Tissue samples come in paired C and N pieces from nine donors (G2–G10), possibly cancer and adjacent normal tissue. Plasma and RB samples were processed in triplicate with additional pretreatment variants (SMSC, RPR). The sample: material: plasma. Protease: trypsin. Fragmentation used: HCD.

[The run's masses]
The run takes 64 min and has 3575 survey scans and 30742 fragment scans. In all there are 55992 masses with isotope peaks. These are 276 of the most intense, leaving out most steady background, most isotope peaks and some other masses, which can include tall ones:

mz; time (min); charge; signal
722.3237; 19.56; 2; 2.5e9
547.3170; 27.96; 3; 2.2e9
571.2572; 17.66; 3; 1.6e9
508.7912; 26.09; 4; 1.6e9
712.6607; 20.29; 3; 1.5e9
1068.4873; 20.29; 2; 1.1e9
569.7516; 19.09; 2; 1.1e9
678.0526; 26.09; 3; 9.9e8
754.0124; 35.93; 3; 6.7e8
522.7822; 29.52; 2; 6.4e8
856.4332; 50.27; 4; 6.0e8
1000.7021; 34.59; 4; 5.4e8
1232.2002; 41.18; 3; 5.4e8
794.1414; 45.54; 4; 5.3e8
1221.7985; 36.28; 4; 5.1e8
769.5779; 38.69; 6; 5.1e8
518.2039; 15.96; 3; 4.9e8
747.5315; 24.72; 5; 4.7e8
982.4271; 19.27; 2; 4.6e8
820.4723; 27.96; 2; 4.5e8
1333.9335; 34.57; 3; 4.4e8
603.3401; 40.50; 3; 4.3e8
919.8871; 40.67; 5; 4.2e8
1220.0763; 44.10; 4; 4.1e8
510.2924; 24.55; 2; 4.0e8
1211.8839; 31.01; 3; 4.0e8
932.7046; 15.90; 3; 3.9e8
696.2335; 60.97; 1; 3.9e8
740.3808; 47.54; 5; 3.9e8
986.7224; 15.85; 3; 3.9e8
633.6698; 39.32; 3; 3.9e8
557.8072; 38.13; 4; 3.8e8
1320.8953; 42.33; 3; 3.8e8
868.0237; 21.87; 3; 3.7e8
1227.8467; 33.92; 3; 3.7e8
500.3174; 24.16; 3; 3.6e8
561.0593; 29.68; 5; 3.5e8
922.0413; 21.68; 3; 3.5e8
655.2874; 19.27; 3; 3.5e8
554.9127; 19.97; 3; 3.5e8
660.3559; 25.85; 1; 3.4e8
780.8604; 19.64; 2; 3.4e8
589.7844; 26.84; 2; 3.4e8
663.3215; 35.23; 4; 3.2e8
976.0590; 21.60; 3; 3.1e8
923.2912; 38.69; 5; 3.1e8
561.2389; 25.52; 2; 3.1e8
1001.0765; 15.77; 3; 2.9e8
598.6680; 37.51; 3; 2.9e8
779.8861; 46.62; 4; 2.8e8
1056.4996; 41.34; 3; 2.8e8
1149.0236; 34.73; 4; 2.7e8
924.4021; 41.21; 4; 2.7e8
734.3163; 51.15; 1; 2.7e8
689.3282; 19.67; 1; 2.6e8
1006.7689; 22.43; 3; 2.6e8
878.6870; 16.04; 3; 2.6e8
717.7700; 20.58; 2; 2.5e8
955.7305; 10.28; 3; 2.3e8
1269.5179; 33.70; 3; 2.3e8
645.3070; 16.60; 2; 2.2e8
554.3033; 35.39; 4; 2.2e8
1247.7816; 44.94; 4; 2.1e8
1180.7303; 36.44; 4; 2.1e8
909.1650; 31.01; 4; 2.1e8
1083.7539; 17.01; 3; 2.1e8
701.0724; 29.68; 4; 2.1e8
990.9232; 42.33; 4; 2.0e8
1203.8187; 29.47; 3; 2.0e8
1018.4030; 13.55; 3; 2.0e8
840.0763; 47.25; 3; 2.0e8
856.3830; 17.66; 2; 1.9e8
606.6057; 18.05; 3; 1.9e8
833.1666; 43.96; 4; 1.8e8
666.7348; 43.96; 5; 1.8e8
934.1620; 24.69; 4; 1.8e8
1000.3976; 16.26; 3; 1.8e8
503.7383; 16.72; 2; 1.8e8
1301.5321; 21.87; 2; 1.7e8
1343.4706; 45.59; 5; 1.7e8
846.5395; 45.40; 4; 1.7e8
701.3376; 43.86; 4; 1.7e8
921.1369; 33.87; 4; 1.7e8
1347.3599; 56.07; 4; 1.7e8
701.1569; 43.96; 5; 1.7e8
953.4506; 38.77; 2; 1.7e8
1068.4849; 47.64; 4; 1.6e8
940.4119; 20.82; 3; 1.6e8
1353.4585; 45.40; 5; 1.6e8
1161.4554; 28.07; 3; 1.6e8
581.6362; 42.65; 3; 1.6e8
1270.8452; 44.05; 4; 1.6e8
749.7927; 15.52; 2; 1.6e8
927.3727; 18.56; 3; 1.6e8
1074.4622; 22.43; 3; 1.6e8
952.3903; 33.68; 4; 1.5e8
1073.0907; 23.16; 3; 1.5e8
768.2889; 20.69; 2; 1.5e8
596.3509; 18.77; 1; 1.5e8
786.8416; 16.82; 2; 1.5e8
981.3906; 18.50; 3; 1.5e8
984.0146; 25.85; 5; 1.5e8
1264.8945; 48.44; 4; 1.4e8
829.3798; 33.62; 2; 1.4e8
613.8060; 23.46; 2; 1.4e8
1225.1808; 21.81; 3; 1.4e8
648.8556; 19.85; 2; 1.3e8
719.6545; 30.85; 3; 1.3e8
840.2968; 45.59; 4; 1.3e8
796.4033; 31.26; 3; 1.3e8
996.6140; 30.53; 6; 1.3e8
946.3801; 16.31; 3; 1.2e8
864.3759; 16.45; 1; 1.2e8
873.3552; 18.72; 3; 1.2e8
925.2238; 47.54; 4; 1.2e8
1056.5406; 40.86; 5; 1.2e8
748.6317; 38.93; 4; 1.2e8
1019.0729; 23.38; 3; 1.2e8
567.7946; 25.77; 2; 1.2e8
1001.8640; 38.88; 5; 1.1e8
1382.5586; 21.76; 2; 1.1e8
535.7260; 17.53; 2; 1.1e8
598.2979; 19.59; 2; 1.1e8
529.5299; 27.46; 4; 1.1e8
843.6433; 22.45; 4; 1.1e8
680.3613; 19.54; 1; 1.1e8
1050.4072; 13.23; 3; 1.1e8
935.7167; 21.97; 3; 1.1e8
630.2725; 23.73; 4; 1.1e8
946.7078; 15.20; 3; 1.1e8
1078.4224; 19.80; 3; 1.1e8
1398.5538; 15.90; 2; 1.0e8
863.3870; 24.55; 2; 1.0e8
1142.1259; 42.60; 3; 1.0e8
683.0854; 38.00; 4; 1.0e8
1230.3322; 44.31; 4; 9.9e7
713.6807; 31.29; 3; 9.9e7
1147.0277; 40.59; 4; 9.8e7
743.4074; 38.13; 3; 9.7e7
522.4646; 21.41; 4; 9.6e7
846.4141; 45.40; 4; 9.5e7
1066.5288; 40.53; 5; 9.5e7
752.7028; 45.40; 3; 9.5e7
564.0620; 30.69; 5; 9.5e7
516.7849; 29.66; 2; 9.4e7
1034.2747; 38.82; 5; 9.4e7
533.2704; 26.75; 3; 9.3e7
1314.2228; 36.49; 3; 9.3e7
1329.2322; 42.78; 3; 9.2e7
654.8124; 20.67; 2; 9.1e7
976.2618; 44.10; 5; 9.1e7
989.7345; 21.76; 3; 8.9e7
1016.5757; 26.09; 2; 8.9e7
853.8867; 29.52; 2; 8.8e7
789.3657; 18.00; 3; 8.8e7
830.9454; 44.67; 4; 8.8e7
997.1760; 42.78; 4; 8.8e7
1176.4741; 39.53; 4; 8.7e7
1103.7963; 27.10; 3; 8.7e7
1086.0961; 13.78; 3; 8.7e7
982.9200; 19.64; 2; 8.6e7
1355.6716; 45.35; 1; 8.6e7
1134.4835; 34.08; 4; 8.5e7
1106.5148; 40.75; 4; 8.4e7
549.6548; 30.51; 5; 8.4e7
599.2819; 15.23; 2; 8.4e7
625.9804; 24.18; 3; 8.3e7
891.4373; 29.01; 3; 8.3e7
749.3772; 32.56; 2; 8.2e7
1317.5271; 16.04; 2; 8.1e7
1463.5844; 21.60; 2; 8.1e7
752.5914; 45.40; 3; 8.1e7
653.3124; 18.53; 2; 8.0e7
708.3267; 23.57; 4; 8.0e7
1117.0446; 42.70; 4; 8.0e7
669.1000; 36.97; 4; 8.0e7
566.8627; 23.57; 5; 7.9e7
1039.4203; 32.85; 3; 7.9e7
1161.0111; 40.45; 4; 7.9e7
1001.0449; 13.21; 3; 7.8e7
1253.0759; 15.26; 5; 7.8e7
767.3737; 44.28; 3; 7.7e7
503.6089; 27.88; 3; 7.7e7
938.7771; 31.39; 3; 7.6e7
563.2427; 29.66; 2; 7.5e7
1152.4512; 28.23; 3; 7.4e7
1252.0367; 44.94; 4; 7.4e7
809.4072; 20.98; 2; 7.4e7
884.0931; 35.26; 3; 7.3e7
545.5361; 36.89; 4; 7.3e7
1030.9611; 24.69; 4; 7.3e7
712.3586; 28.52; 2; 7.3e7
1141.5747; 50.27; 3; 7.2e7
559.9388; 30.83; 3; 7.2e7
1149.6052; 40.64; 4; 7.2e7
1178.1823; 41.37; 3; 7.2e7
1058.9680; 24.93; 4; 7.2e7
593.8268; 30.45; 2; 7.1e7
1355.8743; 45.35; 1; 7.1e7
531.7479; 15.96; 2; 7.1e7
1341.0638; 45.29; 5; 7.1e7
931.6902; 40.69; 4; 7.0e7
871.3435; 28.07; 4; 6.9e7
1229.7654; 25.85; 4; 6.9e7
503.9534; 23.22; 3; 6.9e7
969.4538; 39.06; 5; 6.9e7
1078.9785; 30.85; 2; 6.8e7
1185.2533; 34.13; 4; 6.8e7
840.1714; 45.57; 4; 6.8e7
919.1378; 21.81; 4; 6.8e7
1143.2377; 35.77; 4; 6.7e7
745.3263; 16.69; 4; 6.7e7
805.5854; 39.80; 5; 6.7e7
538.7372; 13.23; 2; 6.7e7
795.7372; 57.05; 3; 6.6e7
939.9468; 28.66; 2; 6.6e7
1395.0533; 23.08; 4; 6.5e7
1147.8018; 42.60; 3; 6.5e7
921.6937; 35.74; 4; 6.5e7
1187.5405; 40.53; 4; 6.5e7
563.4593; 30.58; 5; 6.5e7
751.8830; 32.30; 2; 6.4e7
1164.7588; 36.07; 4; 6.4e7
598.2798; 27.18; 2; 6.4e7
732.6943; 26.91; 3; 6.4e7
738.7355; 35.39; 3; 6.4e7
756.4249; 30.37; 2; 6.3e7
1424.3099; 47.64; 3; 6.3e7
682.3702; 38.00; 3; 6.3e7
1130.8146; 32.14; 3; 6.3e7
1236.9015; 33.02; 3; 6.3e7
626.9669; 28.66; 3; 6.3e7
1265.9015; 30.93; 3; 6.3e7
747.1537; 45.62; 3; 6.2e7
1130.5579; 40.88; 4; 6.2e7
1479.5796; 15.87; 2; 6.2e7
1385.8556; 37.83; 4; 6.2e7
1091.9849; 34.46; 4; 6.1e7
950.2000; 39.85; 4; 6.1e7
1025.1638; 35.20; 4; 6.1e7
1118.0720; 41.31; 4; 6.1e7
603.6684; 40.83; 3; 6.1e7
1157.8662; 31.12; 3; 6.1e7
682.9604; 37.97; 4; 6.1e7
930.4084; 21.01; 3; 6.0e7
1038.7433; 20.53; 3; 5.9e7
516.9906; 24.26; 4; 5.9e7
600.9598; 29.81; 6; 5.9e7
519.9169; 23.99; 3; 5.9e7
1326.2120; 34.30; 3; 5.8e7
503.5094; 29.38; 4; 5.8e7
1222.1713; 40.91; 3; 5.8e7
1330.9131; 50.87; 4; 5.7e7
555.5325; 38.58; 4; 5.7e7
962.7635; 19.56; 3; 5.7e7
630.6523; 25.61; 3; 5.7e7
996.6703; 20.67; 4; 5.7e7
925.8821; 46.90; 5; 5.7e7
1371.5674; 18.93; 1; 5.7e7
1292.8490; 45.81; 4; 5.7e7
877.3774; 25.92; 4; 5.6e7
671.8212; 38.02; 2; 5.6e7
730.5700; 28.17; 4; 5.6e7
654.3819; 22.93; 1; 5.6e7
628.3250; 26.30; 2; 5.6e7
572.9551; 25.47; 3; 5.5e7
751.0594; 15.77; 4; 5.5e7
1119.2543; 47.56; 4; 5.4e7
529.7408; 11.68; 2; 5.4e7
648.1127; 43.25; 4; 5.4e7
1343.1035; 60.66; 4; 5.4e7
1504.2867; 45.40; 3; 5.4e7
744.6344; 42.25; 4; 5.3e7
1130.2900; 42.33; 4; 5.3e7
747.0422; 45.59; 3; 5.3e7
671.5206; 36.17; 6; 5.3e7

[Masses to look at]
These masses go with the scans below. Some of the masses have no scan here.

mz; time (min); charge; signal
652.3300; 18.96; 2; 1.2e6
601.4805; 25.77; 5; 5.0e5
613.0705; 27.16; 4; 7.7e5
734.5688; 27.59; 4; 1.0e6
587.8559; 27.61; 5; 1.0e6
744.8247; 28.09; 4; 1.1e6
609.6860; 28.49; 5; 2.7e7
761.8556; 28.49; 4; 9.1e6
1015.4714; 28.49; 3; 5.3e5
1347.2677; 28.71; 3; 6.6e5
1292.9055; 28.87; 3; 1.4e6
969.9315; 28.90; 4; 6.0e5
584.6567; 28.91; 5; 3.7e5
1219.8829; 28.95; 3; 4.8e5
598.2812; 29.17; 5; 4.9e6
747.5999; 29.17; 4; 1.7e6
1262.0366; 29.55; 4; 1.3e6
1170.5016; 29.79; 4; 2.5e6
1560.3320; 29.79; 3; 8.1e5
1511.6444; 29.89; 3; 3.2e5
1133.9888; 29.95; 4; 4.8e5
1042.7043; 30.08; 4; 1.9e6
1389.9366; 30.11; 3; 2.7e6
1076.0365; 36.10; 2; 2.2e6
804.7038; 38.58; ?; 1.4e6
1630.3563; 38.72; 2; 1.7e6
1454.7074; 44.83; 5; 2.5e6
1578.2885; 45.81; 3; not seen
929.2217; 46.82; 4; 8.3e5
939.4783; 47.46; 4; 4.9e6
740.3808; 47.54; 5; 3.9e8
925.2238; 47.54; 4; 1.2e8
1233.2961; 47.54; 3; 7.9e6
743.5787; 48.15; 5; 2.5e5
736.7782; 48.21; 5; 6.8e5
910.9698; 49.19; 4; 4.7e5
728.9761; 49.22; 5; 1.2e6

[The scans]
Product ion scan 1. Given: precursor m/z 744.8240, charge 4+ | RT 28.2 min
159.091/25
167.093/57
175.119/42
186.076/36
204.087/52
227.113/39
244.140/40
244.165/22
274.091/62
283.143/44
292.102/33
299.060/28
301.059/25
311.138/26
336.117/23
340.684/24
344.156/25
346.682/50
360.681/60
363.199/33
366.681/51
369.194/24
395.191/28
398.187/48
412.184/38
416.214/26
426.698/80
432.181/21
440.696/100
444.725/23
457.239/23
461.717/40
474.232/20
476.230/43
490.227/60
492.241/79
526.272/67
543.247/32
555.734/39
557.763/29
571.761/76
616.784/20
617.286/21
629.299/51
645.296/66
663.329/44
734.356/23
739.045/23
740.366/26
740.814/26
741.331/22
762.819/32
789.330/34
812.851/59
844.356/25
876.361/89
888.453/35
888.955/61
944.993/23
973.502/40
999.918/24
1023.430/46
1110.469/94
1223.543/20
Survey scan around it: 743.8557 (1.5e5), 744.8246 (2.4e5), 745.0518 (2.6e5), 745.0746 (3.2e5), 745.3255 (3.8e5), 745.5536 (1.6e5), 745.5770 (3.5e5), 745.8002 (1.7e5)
What each peak is: 175.119 [y_1 +R], 363.199 [y_3 +TS], 492.241 [y_4 +E], 629.299 [y_5 +H], 789.330 [y_6 +C(cam)], 876.361 [y_7 +S], 1023.430 [y_8 +F], 1110.469 [y_9 +S], 555.734 [y_9^2], 1223.543 [y_10 +I], 762.819 [y_13^2 +GDE], 844.356 [y_14^2 +Y], 244.140 [b_2 +SR], 526.272 [b_5 +PAN], 360.681 [b_6^2 +H(cam)], 440.696 [b_7^2 +C(cam)], 490.227 [b_8^2 +V], 571.761 [b_9^2 +Y], 645.296 [b_10^2 +F], 812.851 [b_13^2 +YGD], 474.232 [y_4-H2O], 227.113 [b_2-NH3], 432.181 [b_7-NH3^2], 283.143 [internal YF-CO], 311.138 [internal YF], 336.117 [internal YGD]
Putative peptide: SRPANH(cam)C(cam)VYFYGDEISFSC(cam)HETSR 70%

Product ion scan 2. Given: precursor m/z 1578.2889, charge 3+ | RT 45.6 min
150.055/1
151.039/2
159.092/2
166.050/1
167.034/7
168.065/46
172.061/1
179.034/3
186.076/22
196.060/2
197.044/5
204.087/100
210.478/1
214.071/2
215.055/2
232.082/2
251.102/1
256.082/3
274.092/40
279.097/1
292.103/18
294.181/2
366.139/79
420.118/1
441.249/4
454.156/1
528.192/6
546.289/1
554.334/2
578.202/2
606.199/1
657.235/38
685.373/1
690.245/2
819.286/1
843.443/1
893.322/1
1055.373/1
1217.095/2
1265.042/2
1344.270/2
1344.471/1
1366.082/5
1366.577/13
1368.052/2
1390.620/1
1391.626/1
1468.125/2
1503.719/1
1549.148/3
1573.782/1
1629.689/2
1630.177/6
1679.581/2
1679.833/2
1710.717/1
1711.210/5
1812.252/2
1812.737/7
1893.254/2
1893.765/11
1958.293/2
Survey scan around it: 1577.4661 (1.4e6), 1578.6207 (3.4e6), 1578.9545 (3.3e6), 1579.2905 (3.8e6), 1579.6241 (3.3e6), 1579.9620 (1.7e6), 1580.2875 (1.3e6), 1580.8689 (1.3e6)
What each peak is: none made
Putative peptide: not identified

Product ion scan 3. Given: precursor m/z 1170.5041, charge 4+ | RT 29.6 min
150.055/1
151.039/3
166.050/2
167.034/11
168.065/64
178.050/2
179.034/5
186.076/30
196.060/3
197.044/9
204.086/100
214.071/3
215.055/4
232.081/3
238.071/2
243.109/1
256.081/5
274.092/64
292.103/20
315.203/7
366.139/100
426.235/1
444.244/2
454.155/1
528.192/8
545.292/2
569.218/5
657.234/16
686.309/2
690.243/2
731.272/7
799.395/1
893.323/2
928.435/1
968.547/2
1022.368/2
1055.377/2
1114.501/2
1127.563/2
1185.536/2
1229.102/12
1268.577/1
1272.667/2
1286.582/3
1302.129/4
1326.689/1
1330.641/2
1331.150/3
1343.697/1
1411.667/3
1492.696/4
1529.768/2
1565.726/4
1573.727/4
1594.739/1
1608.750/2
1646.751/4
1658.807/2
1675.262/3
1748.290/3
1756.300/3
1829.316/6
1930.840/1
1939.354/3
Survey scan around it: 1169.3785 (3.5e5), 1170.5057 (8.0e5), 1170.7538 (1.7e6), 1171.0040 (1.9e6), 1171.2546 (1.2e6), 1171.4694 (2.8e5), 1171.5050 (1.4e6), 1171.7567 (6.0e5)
What each peak is: 315.203 [y_3 +PAK], 444.244 [y_4 +E], 545.292 [y_5 +T], 968.547 [y_9], 1326.689 [y_13], 686.309 [b_7], 799.395 [b_8 +I], 928.435 [b_9 +E], 1114.501 [b_11 +GE], 1185.536 [b_12 +A], 1286.582 [b_13 +T], 426.235 [y_4-H2O], 1268.577 [b_13-H2O], 168.065 [ox HexNAc-2H2O], 186.076 [ox HexNAc-H2O], 204.086 [ox HexNAc], 274.092 [ox NeuAc-H2O], 292.103 [ox NeuAc], 366.139 [ox HexHexNAc], 528.192 [ox Hex2HexNAc], 657.234 [ox HexHexNAcNeuAc], 1127.563 [Y0^2], 1229.102 [Y1^2], 1302.129 [Y1+Fuc^2], 1330.641 [Y2^2], 1411.667 [Y3^2], 1492.696 [Y4^2], 1573.727 [Y5^2], 243.109 [internal NQ], 1331.150 [Y2^2 M+1]
Putative peptide: ADGTVNQIEGEATPVN(HexNAc5Hex6Fuc1NeuAc1)LTEPAK 90%

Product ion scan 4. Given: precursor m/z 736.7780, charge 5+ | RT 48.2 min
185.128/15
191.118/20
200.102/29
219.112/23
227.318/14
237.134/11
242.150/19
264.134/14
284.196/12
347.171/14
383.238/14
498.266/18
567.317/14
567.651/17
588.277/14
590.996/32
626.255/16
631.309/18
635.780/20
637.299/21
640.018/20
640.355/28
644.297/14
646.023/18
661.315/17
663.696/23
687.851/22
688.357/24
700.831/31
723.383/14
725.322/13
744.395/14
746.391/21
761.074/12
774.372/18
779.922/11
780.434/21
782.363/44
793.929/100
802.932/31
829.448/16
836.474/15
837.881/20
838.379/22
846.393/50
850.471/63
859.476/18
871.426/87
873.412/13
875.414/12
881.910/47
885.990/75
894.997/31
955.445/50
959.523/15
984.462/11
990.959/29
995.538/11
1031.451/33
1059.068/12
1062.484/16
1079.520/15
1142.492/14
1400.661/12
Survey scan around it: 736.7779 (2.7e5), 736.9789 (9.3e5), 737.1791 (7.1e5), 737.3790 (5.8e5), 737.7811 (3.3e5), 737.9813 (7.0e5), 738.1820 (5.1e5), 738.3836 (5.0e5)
What each peak is: none made
Putative peptide: unassigned

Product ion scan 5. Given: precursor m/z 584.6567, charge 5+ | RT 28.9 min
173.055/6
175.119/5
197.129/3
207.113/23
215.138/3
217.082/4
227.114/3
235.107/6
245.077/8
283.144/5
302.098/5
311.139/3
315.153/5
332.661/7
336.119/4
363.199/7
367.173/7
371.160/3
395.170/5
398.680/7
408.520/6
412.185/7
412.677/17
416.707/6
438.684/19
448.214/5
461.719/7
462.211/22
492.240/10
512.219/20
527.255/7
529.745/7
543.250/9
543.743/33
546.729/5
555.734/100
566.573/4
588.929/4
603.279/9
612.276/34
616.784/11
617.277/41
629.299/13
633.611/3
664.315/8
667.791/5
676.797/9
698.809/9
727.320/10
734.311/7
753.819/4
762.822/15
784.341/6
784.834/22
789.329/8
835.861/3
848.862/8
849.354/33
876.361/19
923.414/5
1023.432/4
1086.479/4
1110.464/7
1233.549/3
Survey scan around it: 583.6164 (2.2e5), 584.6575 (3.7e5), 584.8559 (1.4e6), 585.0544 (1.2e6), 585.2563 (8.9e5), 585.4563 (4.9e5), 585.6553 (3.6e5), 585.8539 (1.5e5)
What each peak is: 175.119 [y_1 +R], 363.199 [y_3 +TS], 492.240 [y_4 +E], 629.299 [y_5 +H], 315.153 [y_5^2], 789.329 [y_6 +C(cam)], 395.170 [y_6^2], 876.361 [y_7 +S], 438.684 [y_7^2], 1023.432 [y_8 +F], 512.219 [y_8^2], 1110.464 [y_9 +S], 555.734 [y_9^2], 612.276 [y_10^2 +I], 408.520 [y_10^3], 676.797 [y_11^2 +E], 734.311 [y_12^2 +D], 762.822 [y_13^2 +G], 412.185 [b_7^2], 461.719 [b_8^2 +V], 543.250 [b_9^2 +Y], 616.784 [b_10^2 +F], 784.341 [b_13^2 +YGD], 848.862 [b_14^2 +E], 546.729 [y_9-H2O^2], 667.791 [y_11-H2O^2], 753.819 [y_13-H2O^2], 227.114 [b_2-NH3], 173.055 [internal GD], 207.113 [internal SF-CO], 217.082 [internal DE-CO], 235.107 [internal SF], 245.077 [internal DE], 283.144 [internal YF-CO], 302.098 [internal GDE], 311.139 [internal YF], 336.119 [internal YGD]
Putative peptide: SRPANHC(cam)VYFYGDEISFSC(cam)HETSR 99%

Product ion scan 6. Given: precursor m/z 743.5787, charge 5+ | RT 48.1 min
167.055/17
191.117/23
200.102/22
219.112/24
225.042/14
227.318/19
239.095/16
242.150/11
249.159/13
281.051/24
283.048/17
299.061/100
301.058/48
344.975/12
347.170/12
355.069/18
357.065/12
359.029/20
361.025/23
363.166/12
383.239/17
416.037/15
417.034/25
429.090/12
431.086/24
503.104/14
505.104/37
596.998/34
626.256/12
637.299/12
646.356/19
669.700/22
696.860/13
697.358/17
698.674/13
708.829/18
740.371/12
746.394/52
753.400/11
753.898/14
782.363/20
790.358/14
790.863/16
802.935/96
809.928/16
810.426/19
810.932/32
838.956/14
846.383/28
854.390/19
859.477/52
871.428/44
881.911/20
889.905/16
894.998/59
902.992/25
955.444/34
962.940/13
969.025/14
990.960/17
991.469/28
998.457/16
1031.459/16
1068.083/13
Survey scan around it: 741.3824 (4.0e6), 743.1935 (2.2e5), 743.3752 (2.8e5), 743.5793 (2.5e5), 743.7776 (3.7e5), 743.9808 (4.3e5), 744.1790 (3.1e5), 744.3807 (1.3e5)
What each peak is: none made
Putative peptide: unknown

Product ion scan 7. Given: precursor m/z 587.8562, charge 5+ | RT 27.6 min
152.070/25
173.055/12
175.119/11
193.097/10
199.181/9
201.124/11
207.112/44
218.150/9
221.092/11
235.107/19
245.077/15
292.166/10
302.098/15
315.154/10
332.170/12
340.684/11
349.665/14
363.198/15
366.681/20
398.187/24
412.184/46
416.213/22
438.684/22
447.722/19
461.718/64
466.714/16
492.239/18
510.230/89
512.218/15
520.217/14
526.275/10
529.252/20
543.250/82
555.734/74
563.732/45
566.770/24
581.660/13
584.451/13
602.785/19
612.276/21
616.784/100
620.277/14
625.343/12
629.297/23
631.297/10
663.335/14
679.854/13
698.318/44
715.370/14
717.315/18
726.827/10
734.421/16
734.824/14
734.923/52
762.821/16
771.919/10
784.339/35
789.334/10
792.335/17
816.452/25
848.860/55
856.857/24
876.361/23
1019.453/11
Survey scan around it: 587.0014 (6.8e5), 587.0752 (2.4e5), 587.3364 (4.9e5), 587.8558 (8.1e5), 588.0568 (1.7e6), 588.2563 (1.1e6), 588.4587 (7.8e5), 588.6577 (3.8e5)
What each peak is: none made
Putative peptide: none found

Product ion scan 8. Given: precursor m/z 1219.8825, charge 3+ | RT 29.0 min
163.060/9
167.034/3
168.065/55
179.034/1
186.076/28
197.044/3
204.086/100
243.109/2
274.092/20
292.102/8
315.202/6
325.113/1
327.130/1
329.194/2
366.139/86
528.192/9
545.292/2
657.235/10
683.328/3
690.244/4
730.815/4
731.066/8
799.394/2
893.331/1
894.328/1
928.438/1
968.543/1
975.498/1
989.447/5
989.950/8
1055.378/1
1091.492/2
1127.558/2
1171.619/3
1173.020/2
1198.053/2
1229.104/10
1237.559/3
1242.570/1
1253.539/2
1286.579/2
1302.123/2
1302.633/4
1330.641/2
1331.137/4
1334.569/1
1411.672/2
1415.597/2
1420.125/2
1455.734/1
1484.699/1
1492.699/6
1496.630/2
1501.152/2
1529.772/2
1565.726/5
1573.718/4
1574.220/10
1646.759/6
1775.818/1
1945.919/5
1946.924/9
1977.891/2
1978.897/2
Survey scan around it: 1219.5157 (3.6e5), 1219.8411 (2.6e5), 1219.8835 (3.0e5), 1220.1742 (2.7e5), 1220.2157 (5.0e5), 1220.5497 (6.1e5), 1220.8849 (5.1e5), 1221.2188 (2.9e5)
What each peak is: 315.202 [y_3 +PAK], 545.292 [y_5 +TE], 968.543 [y_9], 1455.734 [y_14], 799.394 [b_8], 928.438 [b_9 +E], 1286.579 [b_13], 327.130 [b_4-H2O], 168.065 [ox HexNAc-2H2O], 186.076 [ox HexNAc-H2O], 204.086 [ox HexNAc], 366.139 [ox HexHexNAc], 528.192 [ox Hex2HexNAc], 1127.558 [Y0^2], 1229.104 [Y1^2], 1302.123 [Y1+Fuc^2], 1330.641 [Y2^2], 1411.672 [Y3^2], 1492.699 [Y4^2], 1573.718 [Y5^2], 243.109 [internal NQ], 1302.633 [Y1+Fuc^2 M+1], 1331.137 [Y2^2 M+1], 1574.220 [Y5^2 M+1]
Putative peptide: ADGTVNQIEGEATPVNLTEPAK with an N-glycan of about 1404 Da, composition not settled 90%

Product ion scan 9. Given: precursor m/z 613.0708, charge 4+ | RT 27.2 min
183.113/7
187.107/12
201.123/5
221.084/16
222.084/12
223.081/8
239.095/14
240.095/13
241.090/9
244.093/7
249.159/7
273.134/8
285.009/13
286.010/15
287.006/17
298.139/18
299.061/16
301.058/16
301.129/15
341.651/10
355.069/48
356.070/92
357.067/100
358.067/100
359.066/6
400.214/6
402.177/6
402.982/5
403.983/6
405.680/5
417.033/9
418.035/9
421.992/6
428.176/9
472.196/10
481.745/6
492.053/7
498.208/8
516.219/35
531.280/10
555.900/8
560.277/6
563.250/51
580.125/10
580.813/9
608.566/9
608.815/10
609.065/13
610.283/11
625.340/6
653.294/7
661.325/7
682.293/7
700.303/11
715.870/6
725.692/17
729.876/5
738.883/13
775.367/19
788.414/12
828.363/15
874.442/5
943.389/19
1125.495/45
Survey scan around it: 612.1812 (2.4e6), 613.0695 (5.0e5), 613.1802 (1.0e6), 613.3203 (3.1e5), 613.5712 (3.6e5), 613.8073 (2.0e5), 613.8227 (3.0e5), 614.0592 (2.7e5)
What each peak is: 560.277 [y_5], 661.325 [y_6 +T], 775.367 [y_7 +N], 874.442 [y_8 +V], 201.123 [b_2 +VT], 400.214 [b_7^2], 481.745 [b_8^2 +Y], 531.280 [b_9^2 +V], 580.813 [b_10^2 +V], 738.883 [b_13^2 +TSQ], 788.414 [b_14^2 +V], 183.113 [b_2-H2O], 729.876 [b_13-H2O^2], 608.566 [precursor-H2O^4], 608.815 [precursor-NH3^4], 609.065 [precursor-NH3^4 M+1]
Putative peptide: VTSRFAHYVVTSQVVNTANEAR 90%

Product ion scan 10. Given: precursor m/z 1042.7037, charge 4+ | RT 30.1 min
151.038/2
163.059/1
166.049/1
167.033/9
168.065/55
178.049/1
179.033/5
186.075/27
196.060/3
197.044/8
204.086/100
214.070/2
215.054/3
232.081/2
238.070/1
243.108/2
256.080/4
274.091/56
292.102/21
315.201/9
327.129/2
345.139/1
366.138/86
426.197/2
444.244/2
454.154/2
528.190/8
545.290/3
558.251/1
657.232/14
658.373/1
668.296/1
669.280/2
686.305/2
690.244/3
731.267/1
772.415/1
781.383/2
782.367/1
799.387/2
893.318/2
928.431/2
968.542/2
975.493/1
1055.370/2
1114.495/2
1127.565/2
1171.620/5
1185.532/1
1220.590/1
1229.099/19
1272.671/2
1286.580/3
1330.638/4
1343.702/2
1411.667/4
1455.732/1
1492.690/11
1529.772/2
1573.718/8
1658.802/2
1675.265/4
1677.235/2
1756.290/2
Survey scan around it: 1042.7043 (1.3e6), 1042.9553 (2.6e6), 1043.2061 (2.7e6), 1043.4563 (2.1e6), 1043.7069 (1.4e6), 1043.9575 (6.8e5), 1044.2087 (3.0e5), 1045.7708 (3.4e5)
What each peak is: 315.201 [y_3 +PAK], 444.244 [y_4 +E], 545.290 [y_5 +T], 658.373 [y_6 +L], 772.415 [y_7 +N], 968.542 [y_9 +PV], 1455.732 [y_14], 345.139 [b_4], 558.251 [b_6 +VN], 686.305 [b_7 +Q], 799.387 [b_8 +I], 928.431 [b_9 +E], 1114.495 [b_11 +GE], 1185.532 [b_12 +A], 1286.580 [b_13 +T], 327.129 [b_4-H2O], 426.197 [b_5-H2O], 668.296 [b_7-H2O], 669.280 [b_7-NH3], 781.383 [b_8-H2O], 782.367 [b_8-NH3], 168.065 [ox HexNAc-2H2O], 186.075 [ox HexNAc-H2O], 204.086 [ox HexNAc], 274.091 [ox NeuAc-H2O], 292.102 [ox NeuAc], 366.138 [ox HexHexNAc], 528.190 [ox Hex2HexNAc], 657.232 [ox HexHexNAcNeuAc], 1127.565 [Y0^2], 1229.099 [Y1^2], 1330.638 [Y2^2], 1411.667 [Y3^2], 1492.690 [Y4^2], 1573.718 [Y5^2], 243.108 [internal NQ]
Putative peptide: ADGTVNQIEGEATPVN(HexNAc4Hex5NeuAc1)LTEPAK 90%

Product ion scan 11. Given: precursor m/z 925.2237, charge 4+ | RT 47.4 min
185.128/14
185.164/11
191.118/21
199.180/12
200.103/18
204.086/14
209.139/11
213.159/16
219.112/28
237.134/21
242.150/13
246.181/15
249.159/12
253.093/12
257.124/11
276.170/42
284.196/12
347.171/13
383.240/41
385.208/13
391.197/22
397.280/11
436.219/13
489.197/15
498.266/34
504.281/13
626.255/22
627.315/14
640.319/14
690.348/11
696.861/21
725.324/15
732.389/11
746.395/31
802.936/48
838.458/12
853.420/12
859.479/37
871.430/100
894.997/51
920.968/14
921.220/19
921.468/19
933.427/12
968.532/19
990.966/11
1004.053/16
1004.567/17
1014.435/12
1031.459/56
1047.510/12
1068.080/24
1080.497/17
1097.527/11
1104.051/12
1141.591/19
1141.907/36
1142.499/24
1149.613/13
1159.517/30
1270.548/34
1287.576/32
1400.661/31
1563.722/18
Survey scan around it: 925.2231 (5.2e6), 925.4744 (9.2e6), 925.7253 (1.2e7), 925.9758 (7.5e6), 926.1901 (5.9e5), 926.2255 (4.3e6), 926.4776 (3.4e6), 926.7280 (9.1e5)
What each peak is: 246.181 [y_2 +VK], 383.240 [y_3 +H], 498.266 [y_4 +D], 627.315 [y_5 +E], 871.430 [y_7 +PF], 436.219 [y_7^2], 1031.459 [y_8 +C(cam)], 1159.517 [y_9 +Q], 1287.576 [y_10 +Q], 1400.661 [y_11 +L], 1563.722 [y_12 +Y], 990.966 [y_16^2], 1047.510 [y_17^2 +I], 1104.051 [y_18^2 +L], 276.170 [b_2 +FK], 391.197 [b_3 +D], 504.281 [b_4 +L], 690.348 [b_6 +GE], 933.427 [b_8 +EN], 1080.497 [b_9 +F], 640.319 [b_11^2 +KA], 696.861 [b_12^2 +L], 746.395 [b_13^2 +V], 802.936 [b_14^2 +L], 859.479 [b_15^2 +I], 894.997 [b_16^2 +A], 968.532 [b_17^2 +F], 1004.053 [b_18^2 +A], 1068.080 [b_19^2 +Q], 1149.613 [b_20^2 +Y], 853.420 [y_7-H2O], 1014.435 [y_8-NH3], 1142.499 [y_9-NH3], 1270.548 [y_10-NH3], 920.968 [precursor-NH3^4], 185.128 [internal AL], 185.164 [internal LV-CO], 191.118 [internal AF-CO], 200.103 [internal AQ], 209.139 [internal HV-CO], 213.159 [internal LV], 219.112 [internal AF], 237.134 [internal HV], 242.150 [internal LQ], 253.093 [internal DH], 257.124 [internal QQ], 284.196 [internal ALV], 347.171 [internal FAQ], 397.280 [internal ALVL], 489.197 [internal PFED], 626.255 [internal PFEDH], 725.324 [internal PFEDHV], 921.220 [precursor-NH3^4 M+1], 921.468 [precursor-NH3^4 M+2]
Putative peptide: FKDLGEENFKALVLIAFAQYLQQC(cam)PFEDHVK 99%

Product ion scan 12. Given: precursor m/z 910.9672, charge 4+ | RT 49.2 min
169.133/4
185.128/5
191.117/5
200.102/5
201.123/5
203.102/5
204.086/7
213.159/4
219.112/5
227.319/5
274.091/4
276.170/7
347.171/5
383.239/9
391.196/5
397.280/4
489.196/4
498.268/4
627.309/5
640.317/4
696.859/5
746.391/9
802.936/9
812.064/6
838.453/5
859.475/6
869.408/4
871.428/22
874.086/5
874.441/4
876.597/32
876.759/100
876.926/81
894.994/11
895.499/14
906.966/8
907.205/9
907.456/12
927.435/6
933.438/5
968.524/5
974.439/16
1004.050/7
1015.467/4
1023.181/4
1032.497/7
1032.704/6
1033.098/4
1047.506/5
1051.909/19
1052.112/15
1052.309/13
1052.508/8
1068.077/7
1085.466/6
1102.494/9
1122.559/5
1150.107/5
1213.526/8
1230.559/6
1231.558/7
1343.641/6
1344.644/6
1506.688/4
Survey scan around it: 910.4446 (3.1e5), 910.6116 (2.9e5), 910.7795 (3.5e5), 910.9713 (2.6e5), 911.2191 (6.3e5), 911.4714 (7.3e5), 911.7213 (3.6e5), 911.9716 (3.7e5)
Against scan 11, this peptide measures about 57.03 Da lighter. Recurring here: scan 11's b_16^2, b_17^2, b_18^2, b_19^2, y_3, y_4, y_5 and y_7. Moved by the same mass: that scan's y_8 to 974.439, y_9 to 1102.494, y_10 to 1230.559, y_11 to 1343.641, y_12 to 1506.688.
What each peak is: 383.239 [y_3 +HVK], 498.268 [y_4 +D], 627.309 [y_5 +E], 871.428 [y_7 +PF], 974.439 [y_8 +C], 1102.494 [y_9 +Q], 1230.559 [y_10 +Q], 1343.641 [y_11 +L], 1506.688 [y_12 +Y], 1122.559 [y_29^3], 276.170 [b_2 +FK], 391.196 [b_3 +D], 933.438 [b_8], 640.317 [b_11^2 +FKA], 696.859 [b_12^2 +L], 746.391 [b_13^2 +V], 802.936 [b_14^2 +L], 859.475 [b_15^2 +I], 894.994 [b_16^2 +A], 968.524 [b_17^2 +F], 1004.050 [b_18^2 +A], 1068.077 [b_19^2 +Q], 1085.466 [y_9-NH3], 1213.526 [y_10-NH3], 347.171 [internal FAQ], 397.280 [internal ALVL], 489.196 [internal PFED], 895.499 [b_16^2 M+1], 1231.558 [y_10 M+1], 1344.644 [y_11 M+1]
Putative peptide: FKDLGEENFKALVLIAFAQYLQQCPFEDHVK 99%

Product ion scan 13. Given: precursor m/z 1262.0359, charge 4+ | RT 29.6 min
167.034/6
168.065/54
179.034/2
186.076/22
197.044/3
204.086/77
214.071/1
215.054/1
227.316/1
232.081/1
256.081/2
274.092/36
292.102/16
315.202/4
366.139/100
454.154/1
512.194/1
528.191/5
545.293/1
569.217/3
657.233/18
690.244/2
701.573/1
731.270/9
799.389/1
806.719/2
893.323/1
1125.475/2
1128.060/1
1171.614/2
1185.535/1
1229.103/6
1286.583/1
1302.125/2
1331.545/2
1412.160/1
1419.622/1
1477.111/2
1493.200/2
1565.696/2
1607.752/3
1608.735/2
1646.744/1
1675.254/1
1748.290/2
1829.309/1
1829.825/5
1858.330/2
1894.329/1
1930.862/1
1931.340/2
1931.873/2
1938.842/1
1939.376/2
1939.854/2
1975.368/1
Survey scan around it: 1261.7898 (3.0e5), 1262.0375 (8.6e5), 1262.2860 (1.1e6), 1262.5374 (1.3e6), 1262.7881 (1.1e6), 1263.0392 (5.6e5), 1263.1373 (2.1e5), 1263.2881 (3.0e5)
What each peak is: 315.202 [y_3 +PAK], 545.293 [y_5 +TE], 799.389 [b_8], 1185.535 [b_12], 1286.583 [b_13 +T], 168.065 [ox HexNAc-2H2O], 186.076 [ox HexNAc-H2O], 204.086 [ox HexNAc], 274.092 [ox NeuAc-H2O], 292.102 [ox NeuAc], 366.139 [ox HexHexNAc], 512.194 [ox HexHexNAcFuc], 528.191 [ox Hex2HexNAc], 657.233 [ox HexHexNAcNeuAc], 1229.103 [Y1^2], 1302.125 [Y1+Fuc^2]
Putative peptide: ADGTVNQIEGEATPVN(HexNAc6Hex7Fuc1NeuAc1)LTEPAK as its M+1 isotope 90%

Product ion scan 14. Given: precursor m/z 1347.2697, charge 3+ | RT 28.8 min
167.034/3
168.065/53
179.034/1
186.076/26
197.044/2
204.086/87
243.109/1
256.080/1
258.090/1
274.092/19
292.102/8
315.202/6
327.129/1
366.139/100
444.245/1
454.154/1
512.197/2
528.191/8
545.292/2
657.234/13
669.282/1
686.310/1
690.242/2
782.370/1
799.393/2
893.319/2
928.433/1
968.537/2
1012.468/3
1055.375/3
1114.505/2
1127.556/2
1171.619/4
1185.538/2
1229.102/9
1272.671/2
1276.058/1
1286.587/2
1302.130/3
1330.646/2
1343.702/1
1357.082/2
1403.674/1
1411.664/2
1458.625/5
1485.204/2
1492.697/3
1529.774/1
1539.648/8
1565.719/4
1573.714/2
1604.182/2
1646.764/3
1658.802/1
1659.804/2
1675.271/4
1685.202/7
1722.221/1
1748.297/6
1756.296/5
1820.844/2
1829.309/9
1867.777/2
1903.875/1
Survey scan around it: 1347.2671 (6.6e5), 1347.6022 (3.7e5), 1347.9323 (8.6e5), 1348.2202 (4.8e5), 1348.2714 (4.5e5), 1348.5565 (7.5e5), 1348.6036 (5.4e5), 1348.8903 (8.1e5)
What each peak is: 315.202 [y_3 +PAK], 444.245 [y_4 +E], 545.292 [y_5 +T], 968.537 [y_9], 686.310 [b_7], 799.393 [b_8 +I], 928.433 [b_9 +E], 1114.505 [b_11 +GE], 1185.538 [b_12 +A], 1286.587 [b_13 +T], 327.129 [b_4-H2O], 669.282 [b_7-NH3], 782.370 [b_8-NH3], 168.065 [ox HexNAc-2H2O], 186.076 [ox HexNAc-H2O], 204.086 [ox HexNAc], 366.139 [ox HexHexNAc], 528.191 [ox Hex2HexNAc], 1127.556 [Y0^2], 1229.102 [Y1^2], 1330.646 [Y2^2], 1411.664 [Y3^2], 1492.697 [Y4^2], 1573.714 [Y5^2], 243.109 [internal NQ]
Putative peptide: ADGTVNQIEGEATPVNLTEPAK plus an N-glycan near 1785 Da; its composition is open, taking the precursor as the M+1 isotope peak 90%

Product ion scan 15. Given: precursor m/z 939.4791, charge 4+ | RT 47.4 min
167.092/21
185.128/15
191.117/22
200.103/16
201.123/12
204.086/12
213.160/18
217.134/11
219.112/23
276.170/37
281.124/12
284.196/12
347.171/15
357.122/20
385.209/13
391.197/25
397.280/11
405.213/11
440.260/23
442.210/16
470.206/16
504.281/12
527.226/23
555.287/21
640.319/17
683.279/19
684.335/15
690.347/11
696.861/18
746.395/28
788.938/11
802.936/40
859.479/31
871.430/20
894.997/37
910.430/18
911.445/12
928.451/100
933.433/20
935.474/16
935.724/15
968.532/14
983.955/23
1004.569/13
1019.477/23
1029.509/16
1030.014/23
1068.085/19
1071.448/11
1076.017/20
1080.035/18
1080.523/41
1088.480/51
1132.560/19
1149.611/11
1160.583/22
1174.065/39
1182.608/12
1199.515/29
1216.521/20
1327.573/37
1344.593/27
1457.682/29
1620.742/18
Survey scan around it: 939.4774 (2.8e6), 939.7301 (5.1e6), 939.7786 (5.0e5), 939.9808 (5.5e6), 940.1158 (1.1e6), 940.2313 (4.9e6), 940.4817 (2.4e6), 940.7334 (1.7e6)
Relative to scan 11, the neutral mass is about 57.02 Da heavier. Recurring here: that scan's b_12^2, b_13^2, b_14^2, b_15^2, b_16^2, b_17^2, b_19^2 and b_20^2. Moved by the same mass: that scan's y_3 to 440.260, y_4 to 555.287, y_5 to 684.335, y_7 to 928.451, y_8 to 1088.480.
What each peak is: 440.260 [y_3 +H(cam)VK], 555.287 [y_4 +D], 684.335 [y_5 +E], 928.451 [y_7 +PF], 1088.480 [y_8 +C(cam)], 1344.593 [y_10 +QQ], 1457.682 [y_11 +L], 1620.742 [y_12 +Y], 910.430 [y_14^2 +AQ], 983.955 [y_15^2 +F], 1019.477 [y_16^2 +A], 1076.017 [y_17^2 +I], 1132.560 [y_18^2 +L], 1160.583 [y_29^3], 276.170 [b_2 +FK], 391.197 [b_3 +D], 504.281 [b_4 +L], 690.347 [b_6 +GE], 933.433 [b_8 +EN], 640.319 [b_11^2 +FKA], 696.861 [b_12^2 +L], 746.395 [b_13^2 +V], 802.936 [b_14^2 +L], 859.479 [b_15^2 +I], 894.997 [b_16^2 +A], 968.532 [b_17^2 +F], 1068.085 [b_19^2 +AQ], 1149.611 [b_20^2 +Y], 1071.448 [y_8-NH3], 1199.515 [y_9-NH3], 1327.573 [y_10-NH3], 185.128 [internal AL], 191.117 [internal AF-CO], 200.103 [internal AQ], 213.160 [internal LV], 219.112 [internal AF], 284.196 [internal ALV], 347.171 [internal FAQ], 397.280 [internal ALVL], 405.213 [internal QYL], 683.279 [internal PFEDH(cam)]
Putative peptide: FKDLGEENFKALVLIAFAQYLQQC(cam)PFEDH(cam)VK 65% / FKDLGEENFKALVLIAFAQYLQQC(cam)PFEDHVK(cam) 10%

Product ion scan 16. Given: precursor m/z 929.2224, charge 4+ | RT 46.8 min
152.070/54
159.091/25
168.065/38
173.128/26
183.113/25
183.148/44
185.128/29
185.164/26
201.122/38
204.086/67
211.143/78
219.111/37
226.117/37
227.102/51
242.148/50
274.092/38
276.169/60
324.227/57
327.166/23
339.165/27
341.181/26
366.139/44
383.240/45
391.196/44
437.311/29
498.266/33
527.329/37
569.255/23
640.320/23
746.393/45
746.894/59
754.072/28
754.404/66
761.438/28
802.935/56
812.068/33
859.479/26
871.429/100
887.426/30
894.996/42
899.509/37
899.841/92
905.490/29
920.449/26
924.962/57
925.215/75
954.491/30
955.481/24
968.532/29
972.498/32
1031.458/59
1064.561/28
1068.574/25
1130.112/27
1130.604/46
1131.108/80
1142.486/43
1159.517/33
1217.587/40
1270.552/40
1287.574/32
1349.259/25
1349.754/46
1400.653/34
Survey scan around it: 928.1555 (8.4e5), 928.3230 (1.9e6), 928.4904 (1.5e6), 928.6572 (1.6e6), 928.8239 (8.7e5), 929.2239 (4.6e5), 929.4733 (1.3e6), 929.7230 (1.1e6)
What each peak is: none made
Putative peptide: no peptide assigned

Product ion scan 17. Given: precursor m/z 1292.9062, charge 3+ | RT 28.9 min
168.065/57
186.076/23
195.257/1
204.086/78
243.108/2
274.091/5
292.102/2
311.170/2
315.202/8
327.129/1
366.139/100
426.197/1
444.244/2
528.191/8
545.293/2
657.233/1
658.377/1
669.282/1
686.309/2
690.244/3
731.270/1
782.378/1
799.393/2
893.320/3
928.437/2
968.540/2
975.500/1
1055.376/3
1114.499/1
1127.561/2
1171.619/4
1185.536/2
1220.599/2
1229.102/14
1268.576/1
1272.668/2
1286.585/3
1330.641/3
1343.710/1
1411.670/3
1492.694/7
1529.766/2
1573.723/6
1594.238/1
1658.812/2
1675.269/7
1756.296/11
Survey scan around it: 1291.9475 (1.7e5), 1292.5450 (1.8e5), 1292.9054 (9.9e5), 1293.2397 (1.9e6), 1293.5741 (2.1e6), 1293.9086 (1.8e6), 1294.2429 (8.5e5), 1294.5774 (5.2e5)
What each peak is: 315.202 [y_3 +PAK], 444.244 [y_4 +E], 545.293 [y_5 +T], 658.377 [y_6 +L], 968.540 [y_9 +PVN], 686.309 [b_7], 799.393 [b_8 +I], 928.437 [b_9 +E], 1114.499 [b_11 +GE], 1185.536 [b_12 +A], 1286.585 [b_13 +T], 327.129 [b_4-H2O], 426.197 [b_5-H2O], 669.282 [b_7-NH3], 1268.576 [b_13-H2O], 168.065 [ox HexNAc-2H2O], 186.076 [ox HexNAc-H2O], 204.086 [ox HexNAc], 366.139 [ox HexHexNAc], 528.191 [ox Hex2HexNAc], 1127.561 [Y0^2], 1229.102 [Y1^2], 1330.641 [Y2^2], 1411.670 [Y3^2], 1492.694 [Y4^2], 1573.723 [Y5^2], 243.108 [internal NQ], 311.170 [internal PVN]
Putative peptide: ADGTVNQIEGEATPVNLTEPAK plus an N-glycan near 1623 Da; its composition is open 90%

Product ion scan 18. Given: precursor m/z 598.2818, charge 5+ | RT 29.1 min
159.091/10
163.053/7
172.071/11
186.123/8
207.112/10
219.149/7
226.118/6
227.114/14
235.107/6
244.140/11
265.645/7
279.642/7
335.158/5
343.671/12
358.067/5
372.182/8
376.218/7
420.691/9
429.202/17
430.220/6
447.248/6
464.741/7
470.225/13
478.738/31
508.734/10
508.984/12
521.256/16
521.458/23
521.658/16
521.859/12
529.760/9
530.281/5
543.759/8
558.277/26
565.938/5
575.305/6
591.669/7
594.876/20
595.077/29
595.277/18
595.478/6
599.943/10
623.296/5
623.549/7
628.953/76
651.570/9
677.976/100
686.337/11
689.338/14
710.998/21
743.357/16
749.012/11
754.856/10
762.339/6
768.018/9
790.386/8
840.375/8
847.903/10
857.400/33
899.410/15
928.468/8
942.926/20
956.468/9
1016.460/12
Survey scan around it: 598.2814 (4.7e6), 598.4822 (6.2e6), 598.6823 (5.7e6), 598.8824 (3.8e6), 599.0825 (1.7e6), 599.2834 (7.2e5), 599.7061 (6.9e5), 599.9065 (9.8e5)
What each peak is: 376.218 [y_3 +TQK], 226.118 [y_5^3 +HY], 790.386 [y_6 +N], 689.338 [y_11^2], 754.856 [y_12^2 +M], 847.903 [y_14^2 +SV], 899.410 [y_15^2 +C], 599.943 [y_15^3], 942.926 [y_16^2 +S], 628.953 [y_16^3], 1016.460 [y_17^2 +F], 677.976 [y_17^3], 710.998 [y_18^3 +V], 749.012 [y_19^3 +N], 768.018 [y_20^3 +G], 244.140 [b_2 +SR], 430.220 [b_3 +W], 558.277 [b_4 +Q], 279.642 [b_4^2], 686.337 [b_5 +Q], 343.671 [b_5^2], 743.357 [b_6 +G], 372.182 [b_6^2], 857.400 [b_7 +N], 429.202 [b_7^2], 956.468 [b_8 +V], 478.738 [b_8^2], 227.114 [b_2-NH3], 335.158 [b_5-NH3^2], 840.375 [b_7-NH3], 420.691 [b_7-NH3^2], 470.225 [b_8-NH3^2], 543.759 [b_9-NH3^2], 530.281 [a_4], 928.468 [a_8], 594.876 [precursor-NH3^5], 172.071 [internal GN], 207.112 [internal FS-CO], 235.107 [internal FS], 159.091 [imm W], 595.077 [precursor-NH3^5 M+1], 595.277 [precursor-NH3^5 M+2], 595.478 [precursor-NH3^5 M+3]
Putative peptide: SRWQQGNVFSCSVMHEALHNHYTQK 99%

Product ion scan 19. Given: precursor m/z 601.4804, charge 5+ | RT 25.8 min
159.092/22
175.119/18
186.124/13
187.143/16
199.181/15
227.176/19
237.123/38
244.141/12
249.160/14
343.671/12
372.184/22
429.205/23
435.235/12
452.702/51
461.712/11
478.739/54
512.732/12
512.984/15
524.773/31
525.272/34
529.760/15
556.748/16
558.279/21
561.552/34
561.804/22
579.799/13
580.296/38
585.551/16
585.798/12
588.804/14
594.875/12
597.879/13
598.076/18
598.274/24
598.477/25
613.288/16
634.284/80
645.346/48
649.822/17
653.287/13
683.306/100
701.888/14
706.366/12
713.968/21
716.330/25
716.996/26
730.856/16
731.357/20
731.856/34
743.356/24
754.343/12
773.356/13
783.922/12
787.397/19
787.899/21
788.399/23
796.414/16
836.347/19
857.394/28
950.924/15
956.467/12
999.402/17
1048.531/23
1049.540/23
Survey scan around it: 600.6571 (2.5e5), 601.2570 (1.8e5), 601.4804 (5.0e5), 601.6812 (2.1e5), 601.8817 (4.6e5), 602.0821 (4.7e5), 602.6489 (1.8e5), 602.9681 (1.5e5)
Compared with scan 18, the neutral mass is about 15.99 Da heavier. Shared peaks include that scan's b_4, b_5^2, b_6, b_6^2, b_7, b_7^2, b_8 and b_8^2. Shifted by that mass, divided by the ion's charge: that scan's y_16^2 to 950.924, y_16^3 to 634.284, y_17^3 to 683.306, y_18^3 to 716.330, y_19^3 to 754.343.
What each peak is: 950.924 [y_16^2], 634.284 [y_16^3], 683.306 [y_17^3 +F], 716.330 [y_18^3 +V], 754.343 [y_19^3 +N], 773.356 [y_20^3 +G], 244.141 [b_2 +SR], 558.279 [b_4 +WQ], 343.671 [b_5^2 +Q], 743.356 [b_6 +G], 372.184 [b_6^2], 857.394 [b_7 +N], 429.205 [b_7^2], 956.467 [b_8 +V], 478.739 [b_8^2], 597.879 [precursor-H2O^5], 598.076 [precursor-NH3^5], 159.092 [imm W], 598.274 [precursor-NH3^5 M+1], 598.477 [precursor-NH3^5 M+2]
Putative peptide: SRWQQGNVFSCSVM(ox)HEALHNHYTQK 65% / SRWQQGNVFSCSVMH(ox)EALHNHYTQK 5% / SRWQQGNVFSCSVMHEALH(ox)NHYTQK 5%

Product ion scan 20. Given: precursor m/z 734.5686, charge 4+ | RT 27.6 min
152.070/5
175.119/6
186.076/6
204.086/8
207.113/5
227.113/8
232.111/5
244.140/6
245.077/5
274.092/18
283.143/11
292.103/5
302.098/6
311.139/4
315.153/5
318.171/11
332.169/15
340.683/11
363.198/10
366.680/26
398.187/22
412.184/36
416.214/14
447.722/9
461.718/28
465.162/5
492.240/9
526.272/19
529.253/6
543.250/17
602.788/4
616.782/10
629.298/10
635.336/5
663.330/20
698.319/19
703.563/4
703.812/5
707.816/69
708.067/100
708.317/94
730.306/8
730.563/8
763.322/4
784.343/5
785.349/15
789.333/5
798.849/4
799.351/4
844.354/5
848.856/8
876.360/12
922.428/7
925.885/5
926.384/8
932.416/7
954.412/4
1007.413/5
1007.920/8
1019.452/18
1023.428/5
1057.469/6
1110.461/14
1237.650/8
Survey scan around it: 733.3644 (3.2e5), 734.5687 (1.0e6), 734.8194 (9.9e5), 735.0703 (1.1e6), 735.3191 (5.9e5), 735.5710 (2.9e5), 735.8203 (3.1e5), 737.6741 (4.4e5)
What each peak is: none made
Putative peptide: no confident match

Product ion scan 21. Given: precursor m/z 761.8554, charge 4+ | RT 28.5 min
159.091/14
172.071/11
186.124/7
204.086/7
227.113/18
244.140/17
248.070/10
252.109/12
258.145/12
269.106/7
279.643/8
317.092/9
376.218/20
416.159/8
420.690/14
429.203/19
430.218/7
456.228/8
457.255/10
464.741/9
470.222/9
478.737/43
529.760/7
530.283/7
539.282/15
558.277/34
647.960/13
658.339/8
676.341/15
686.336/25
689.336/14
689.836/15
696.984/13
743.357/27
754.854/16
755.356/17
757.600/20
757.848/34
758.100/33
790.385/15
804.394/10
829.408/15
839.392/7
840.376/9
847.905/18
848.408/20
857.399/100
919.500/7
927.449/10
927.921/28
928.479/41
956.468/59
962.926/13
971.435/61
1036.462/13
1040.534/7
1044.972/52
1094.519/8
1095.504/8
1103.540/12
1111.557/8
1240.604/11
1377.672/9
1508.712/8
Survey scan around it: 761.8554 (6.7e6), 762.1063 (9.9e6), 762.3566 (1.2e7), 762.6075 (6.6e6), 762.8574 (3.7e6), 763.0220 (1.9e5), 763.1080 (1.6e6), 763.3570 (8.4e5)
Against scan 18, the neutral mass is about 57.02 Da heavier. Recurring here: that scan's b_7^2, b_8, b_8^2, y_3, y_6, y_11^2, y_12^2 and y_14^2. Shifted by that mass, divided by the ion's charge: scan 18's y_15^2 to 927.921, y_16^2 to 971.435, y_16^3 to 647.960, y_17^2 to 1044.972, y_17^3 to 696.984.
What each peak is: 376.218 [y_3 +TQK], 539.282 [y_4 +Y], 676.341 [y_5 +H], 790.385 [y_6 +N], 927.449 [y_7 +H], 1040.534 [y_8 +L], 1111.557 [y_9 +A], 1240.604 [y_10 +E], 1377.672 [y_11 +H], 689.336 [y_11^2], 1508.712 [y_12 +M], 754.854 [y_12^2], 804.394 [y_13^2 +V], 847.905 [y_14^2 +S], 927.921 [y_15^2 +C(cam)], 971.435 [y_16^2 +S], 647.960 [y_16^3], 1044.972 [y_17^2 +F], 696.984 [y_17^3], 244.140 [b_2 +SR], 430.218 [b_3 +W], 558.277 [b_4 +Q], 279.643 [b_4^2], 686.336 [b_5 +Q], 743.357 [b_6 +G], 857.399 [b_7 +N], 429.203 [b_7^2], 956.468 [b_8 +V], 478.737 [b_8^2], 1103.540 [b_9 +F], 258.145 [y_2-NH3], 962.926 [y_16-NH3^2], 1036.462 [y_17-NH3^2], 227.113 [b_2-NH3], 839.392 [b_7-H2O], 840.376 [b_7-NH3], 420.690 [b_7-NH3^2], 470.222 [b_8-NH3^2], 530.283 [a_4], 658.339 [a_5], 829.408 [a_7], 928.479 [a_8], 757.600 [precursor-NH3^4], 172.071 [internal GN], 248.070 [internal SC(cam)], 252.109 [internal HN], 269.106 [internal MH], 159.091 [imm W], 689.836 [y_11^2 M+1], 755.356 [y_12^2 M+1], 757.848 [precursor-NH3^4 M+1], 758.100 [precursor-NH3^4 M+2], 848.408 [y_14^2 M+1]
Putative peptide: SRWQQGNVFSC(cam)SVMHEALHNHYTQK 99%

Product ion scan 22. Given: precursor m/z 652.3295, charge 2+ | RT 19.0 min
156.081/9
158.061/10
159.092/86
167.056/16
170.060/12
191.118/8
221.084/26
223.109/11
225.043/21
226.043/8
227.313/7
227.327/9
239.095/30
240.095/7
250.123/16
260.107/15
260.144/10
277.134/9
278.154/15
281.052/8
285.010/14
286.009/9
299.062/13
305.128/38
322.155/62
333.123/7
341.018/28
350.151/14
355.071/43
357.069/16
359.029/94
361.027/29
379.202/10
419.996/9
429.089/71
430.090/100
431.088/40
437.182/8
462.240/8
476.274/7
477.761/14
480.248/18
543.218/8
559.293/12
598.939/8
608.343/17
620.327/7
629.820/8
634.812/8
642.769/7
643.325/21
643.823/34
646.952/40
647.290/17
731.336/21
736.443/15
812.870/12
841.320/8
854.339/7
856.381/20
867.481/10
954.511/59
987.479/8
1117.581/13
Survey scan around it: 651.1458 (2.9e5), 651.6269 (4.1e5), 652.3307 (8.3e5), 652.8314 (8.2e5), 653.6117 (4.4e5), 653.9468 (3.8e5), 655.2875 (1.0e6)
What each peak is: 278.154 [y_2 +MK], 379.202 [y_3 +T], 480.248 [y_4 +T], 608.343 [y_5 +K], 736.443 [y_6 +K], 867.481 [y_7 +M], 954.511 [y_8 +S], 477.761 [y_8^2], 1117.581 [y_9 +Y], 559.293 [y_9^2], 350.151 [b_2 +WY], 437.182 [b_3 +S], 260.144 [y_2-H2O], 462.240 [y_4-H2O], 322.155 [a_2], 643.325 [precursor-H2O^2], 643.823 [precursor-NH3^2], 159.092 [imm W]
Putative peptide: WYSMKKTTMK 99%

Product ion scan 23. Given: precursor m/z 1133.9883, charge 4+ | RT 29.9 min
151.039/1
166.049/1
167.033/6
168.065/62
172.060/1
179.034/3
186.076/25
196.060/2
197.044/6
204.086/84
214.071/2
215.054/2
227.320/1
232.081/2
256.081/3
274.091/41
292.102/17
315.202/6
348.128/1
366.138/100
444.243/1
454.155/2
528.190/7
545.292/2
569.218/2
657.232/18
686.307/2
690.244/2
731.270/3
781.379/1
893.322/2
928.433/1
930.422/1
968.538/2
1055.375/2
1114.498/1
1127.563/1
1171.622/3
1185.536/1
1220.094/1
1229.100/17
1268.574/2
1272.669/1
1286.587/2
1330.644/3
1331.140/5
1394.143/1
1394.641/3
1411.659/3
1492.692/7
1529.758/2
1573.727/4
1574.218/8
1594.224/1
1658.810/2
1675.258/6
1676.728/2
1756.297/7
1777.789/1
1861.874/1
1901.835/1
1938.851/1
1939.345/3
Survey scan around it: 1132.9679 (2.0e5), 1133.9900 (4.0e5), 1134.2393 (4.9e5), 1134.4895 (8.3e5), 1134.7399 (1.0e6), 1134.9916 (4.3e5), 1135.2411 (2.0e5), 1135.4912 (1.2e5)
What each peak is: 315.202 [y_3 +PAK], 444.243 [y_4 +E], 545.292 [y_5 +T], 968.538 [y_9], 686.307 [b_7], 928.433 [b_9 +IE], 1114.498 [b_11 +GE], 1185.536 [b_12 +A], 1286.587 [b_13 +T], 781.379 [b_8-H2O], 1268.574 [b_13-H2O], 168.065 [ox HexNAc-2H2O], 186.076 [ox HexNAc-H2O], 204.086 [ox HexNAc], 274.091 [ox NeuAc-H2O], 292.102 [ox NeuAc], 366.138 [ox HexHexNAc], 528.190 [ox Hex2HexNAc], 657.232 [ox HexHexNAcNeuAc], 1127.563 [Y0^2], 1229.100 [Y1^2], 1330.644 [Y2^2], 1411.659 [Y3^2], 1492.692 [Y4^2], 1573.727 [Y5^2], 1331.140 [Y2^2 M+1], 1574.218 [Y5^2 M+1]
Putative peptide: ADGTVNQIEGEATPVN(HexNAc5Hex6NeuAc1)LTEPAK 90%

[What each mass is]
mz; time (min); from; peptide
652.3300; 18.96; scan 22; WYSMKKTTMK
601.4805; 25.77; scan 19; SRWQQGNVFSCSVM(ox)HEALHNHYTQK (uncertain)
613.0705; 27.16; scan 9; VTSRFAHYVVTSQVVNTANEAR
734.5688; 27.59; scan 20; unassigned
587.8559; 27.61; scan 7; unassigned
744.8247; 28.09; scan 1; SRPANH(cam)C(cam)VYFYGDEISFSC(cam)HETSR (uncertain)
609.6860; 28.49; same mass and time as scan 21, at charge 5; SRWQQGNVFSC(cam)SVMHEALHNHYTQK
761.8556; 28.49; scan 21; SRWQQGNVFSC(cam)SVMHEALHNHYTQK
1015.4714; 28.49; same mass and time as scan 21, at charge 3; SRWQQGNVFSC(cam)SVMHEALHNHYTQK
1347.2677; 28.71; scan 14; ADGTVNQIEGEATPVNLTEPAK plus an N-glycan near 1785 Da; its composition is open, taking the precursor as the M+1 isotope peak
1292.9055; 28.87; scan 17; ADGTVNQIEGEATPVNLTEPAK with an N-glycan of about 1623 Da, composition not settled
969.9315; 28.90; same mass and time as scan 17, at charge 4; ADGTVNQIEGEATPVNLTEPAK, glycosylated (about 1623 Da of glycan, composition uncertain)
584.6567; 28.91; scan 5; SRPANHC(cam)VYFYGDEISFSC(cam)HETSR
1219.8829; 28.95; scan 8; ADGTVNQIEGEATPVNLTEPAK with an N-glycan of about 1404 Da, composition not settled
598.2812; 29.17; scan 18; SRWQQGNVFSCSVMHEALHNHYTQK
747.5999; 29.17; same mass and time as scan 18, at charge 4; SRWQQGNVFSCSVMHEALHNHYTQK
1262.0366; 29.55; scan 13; ADGTVNQIEGEATPVN(HexNAc6Hex7Fuc1NeuAc1)LTEPAK as its M+1 isotope
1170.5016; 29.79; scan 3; ADGTVNQIEGEATPVN(HexNAc5Hex6Fuc1NeuAc1)LTEPAK
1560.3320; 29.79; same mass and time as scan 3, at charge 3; ADGTVNQIEGEATPVN(HexNAc5Hex6Fuc1NeuAc1)LTEPAK
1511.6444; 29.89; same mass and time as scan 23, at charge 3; ADGTVNQIEGEATPVN(HexNAc5Hex6NeuAc1)LTEPAK
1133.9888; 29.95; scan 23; ADGTVNQIEGEATPVN(HexNAc5Hex6NeuAc1)LTEPAK
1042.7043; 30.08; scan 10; ADGTVNQIEGEATPVN(HexNAc4Hex5NeuAc1)LTEPAK
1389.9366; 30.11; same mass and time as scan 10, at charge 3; ADGTVNQIEGEATPVN(HexNAc4Hex5NeuAc1)LTEPAK
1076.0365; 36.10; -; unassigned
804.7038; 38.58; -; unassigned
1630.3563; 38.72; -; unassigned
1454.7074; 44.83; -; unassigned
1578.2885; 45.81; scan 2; unassigned
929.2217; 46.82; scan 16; unassigned
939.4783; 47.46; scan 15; FKDLGEENFKALVLIAFAQYLQQC(cam)PFEDH(cam)VK (uncertain)
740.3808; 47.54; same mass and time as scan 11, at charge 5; FKDLGEENFKALVLIAFAQYLQQC(cam)PFEDHVK
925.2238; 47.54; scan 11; FKDLGEENFKALVLIAFAQYLQQC(cam)PFEDHVK
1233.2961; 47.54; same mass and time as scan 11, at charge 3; FKDLGEENFKALVLIAFAQYLQQC(cam)PFEDHVK
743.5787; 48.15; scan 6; unassigned
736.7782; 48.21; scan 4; unassigned
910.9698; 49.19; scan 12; FKDLGEENFKALVLIAFAQYLQQCPFEDHVK
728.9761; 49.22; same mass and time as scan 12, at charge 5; FKDLGEENFKALVLIAFAQYLQQCPFEDHVK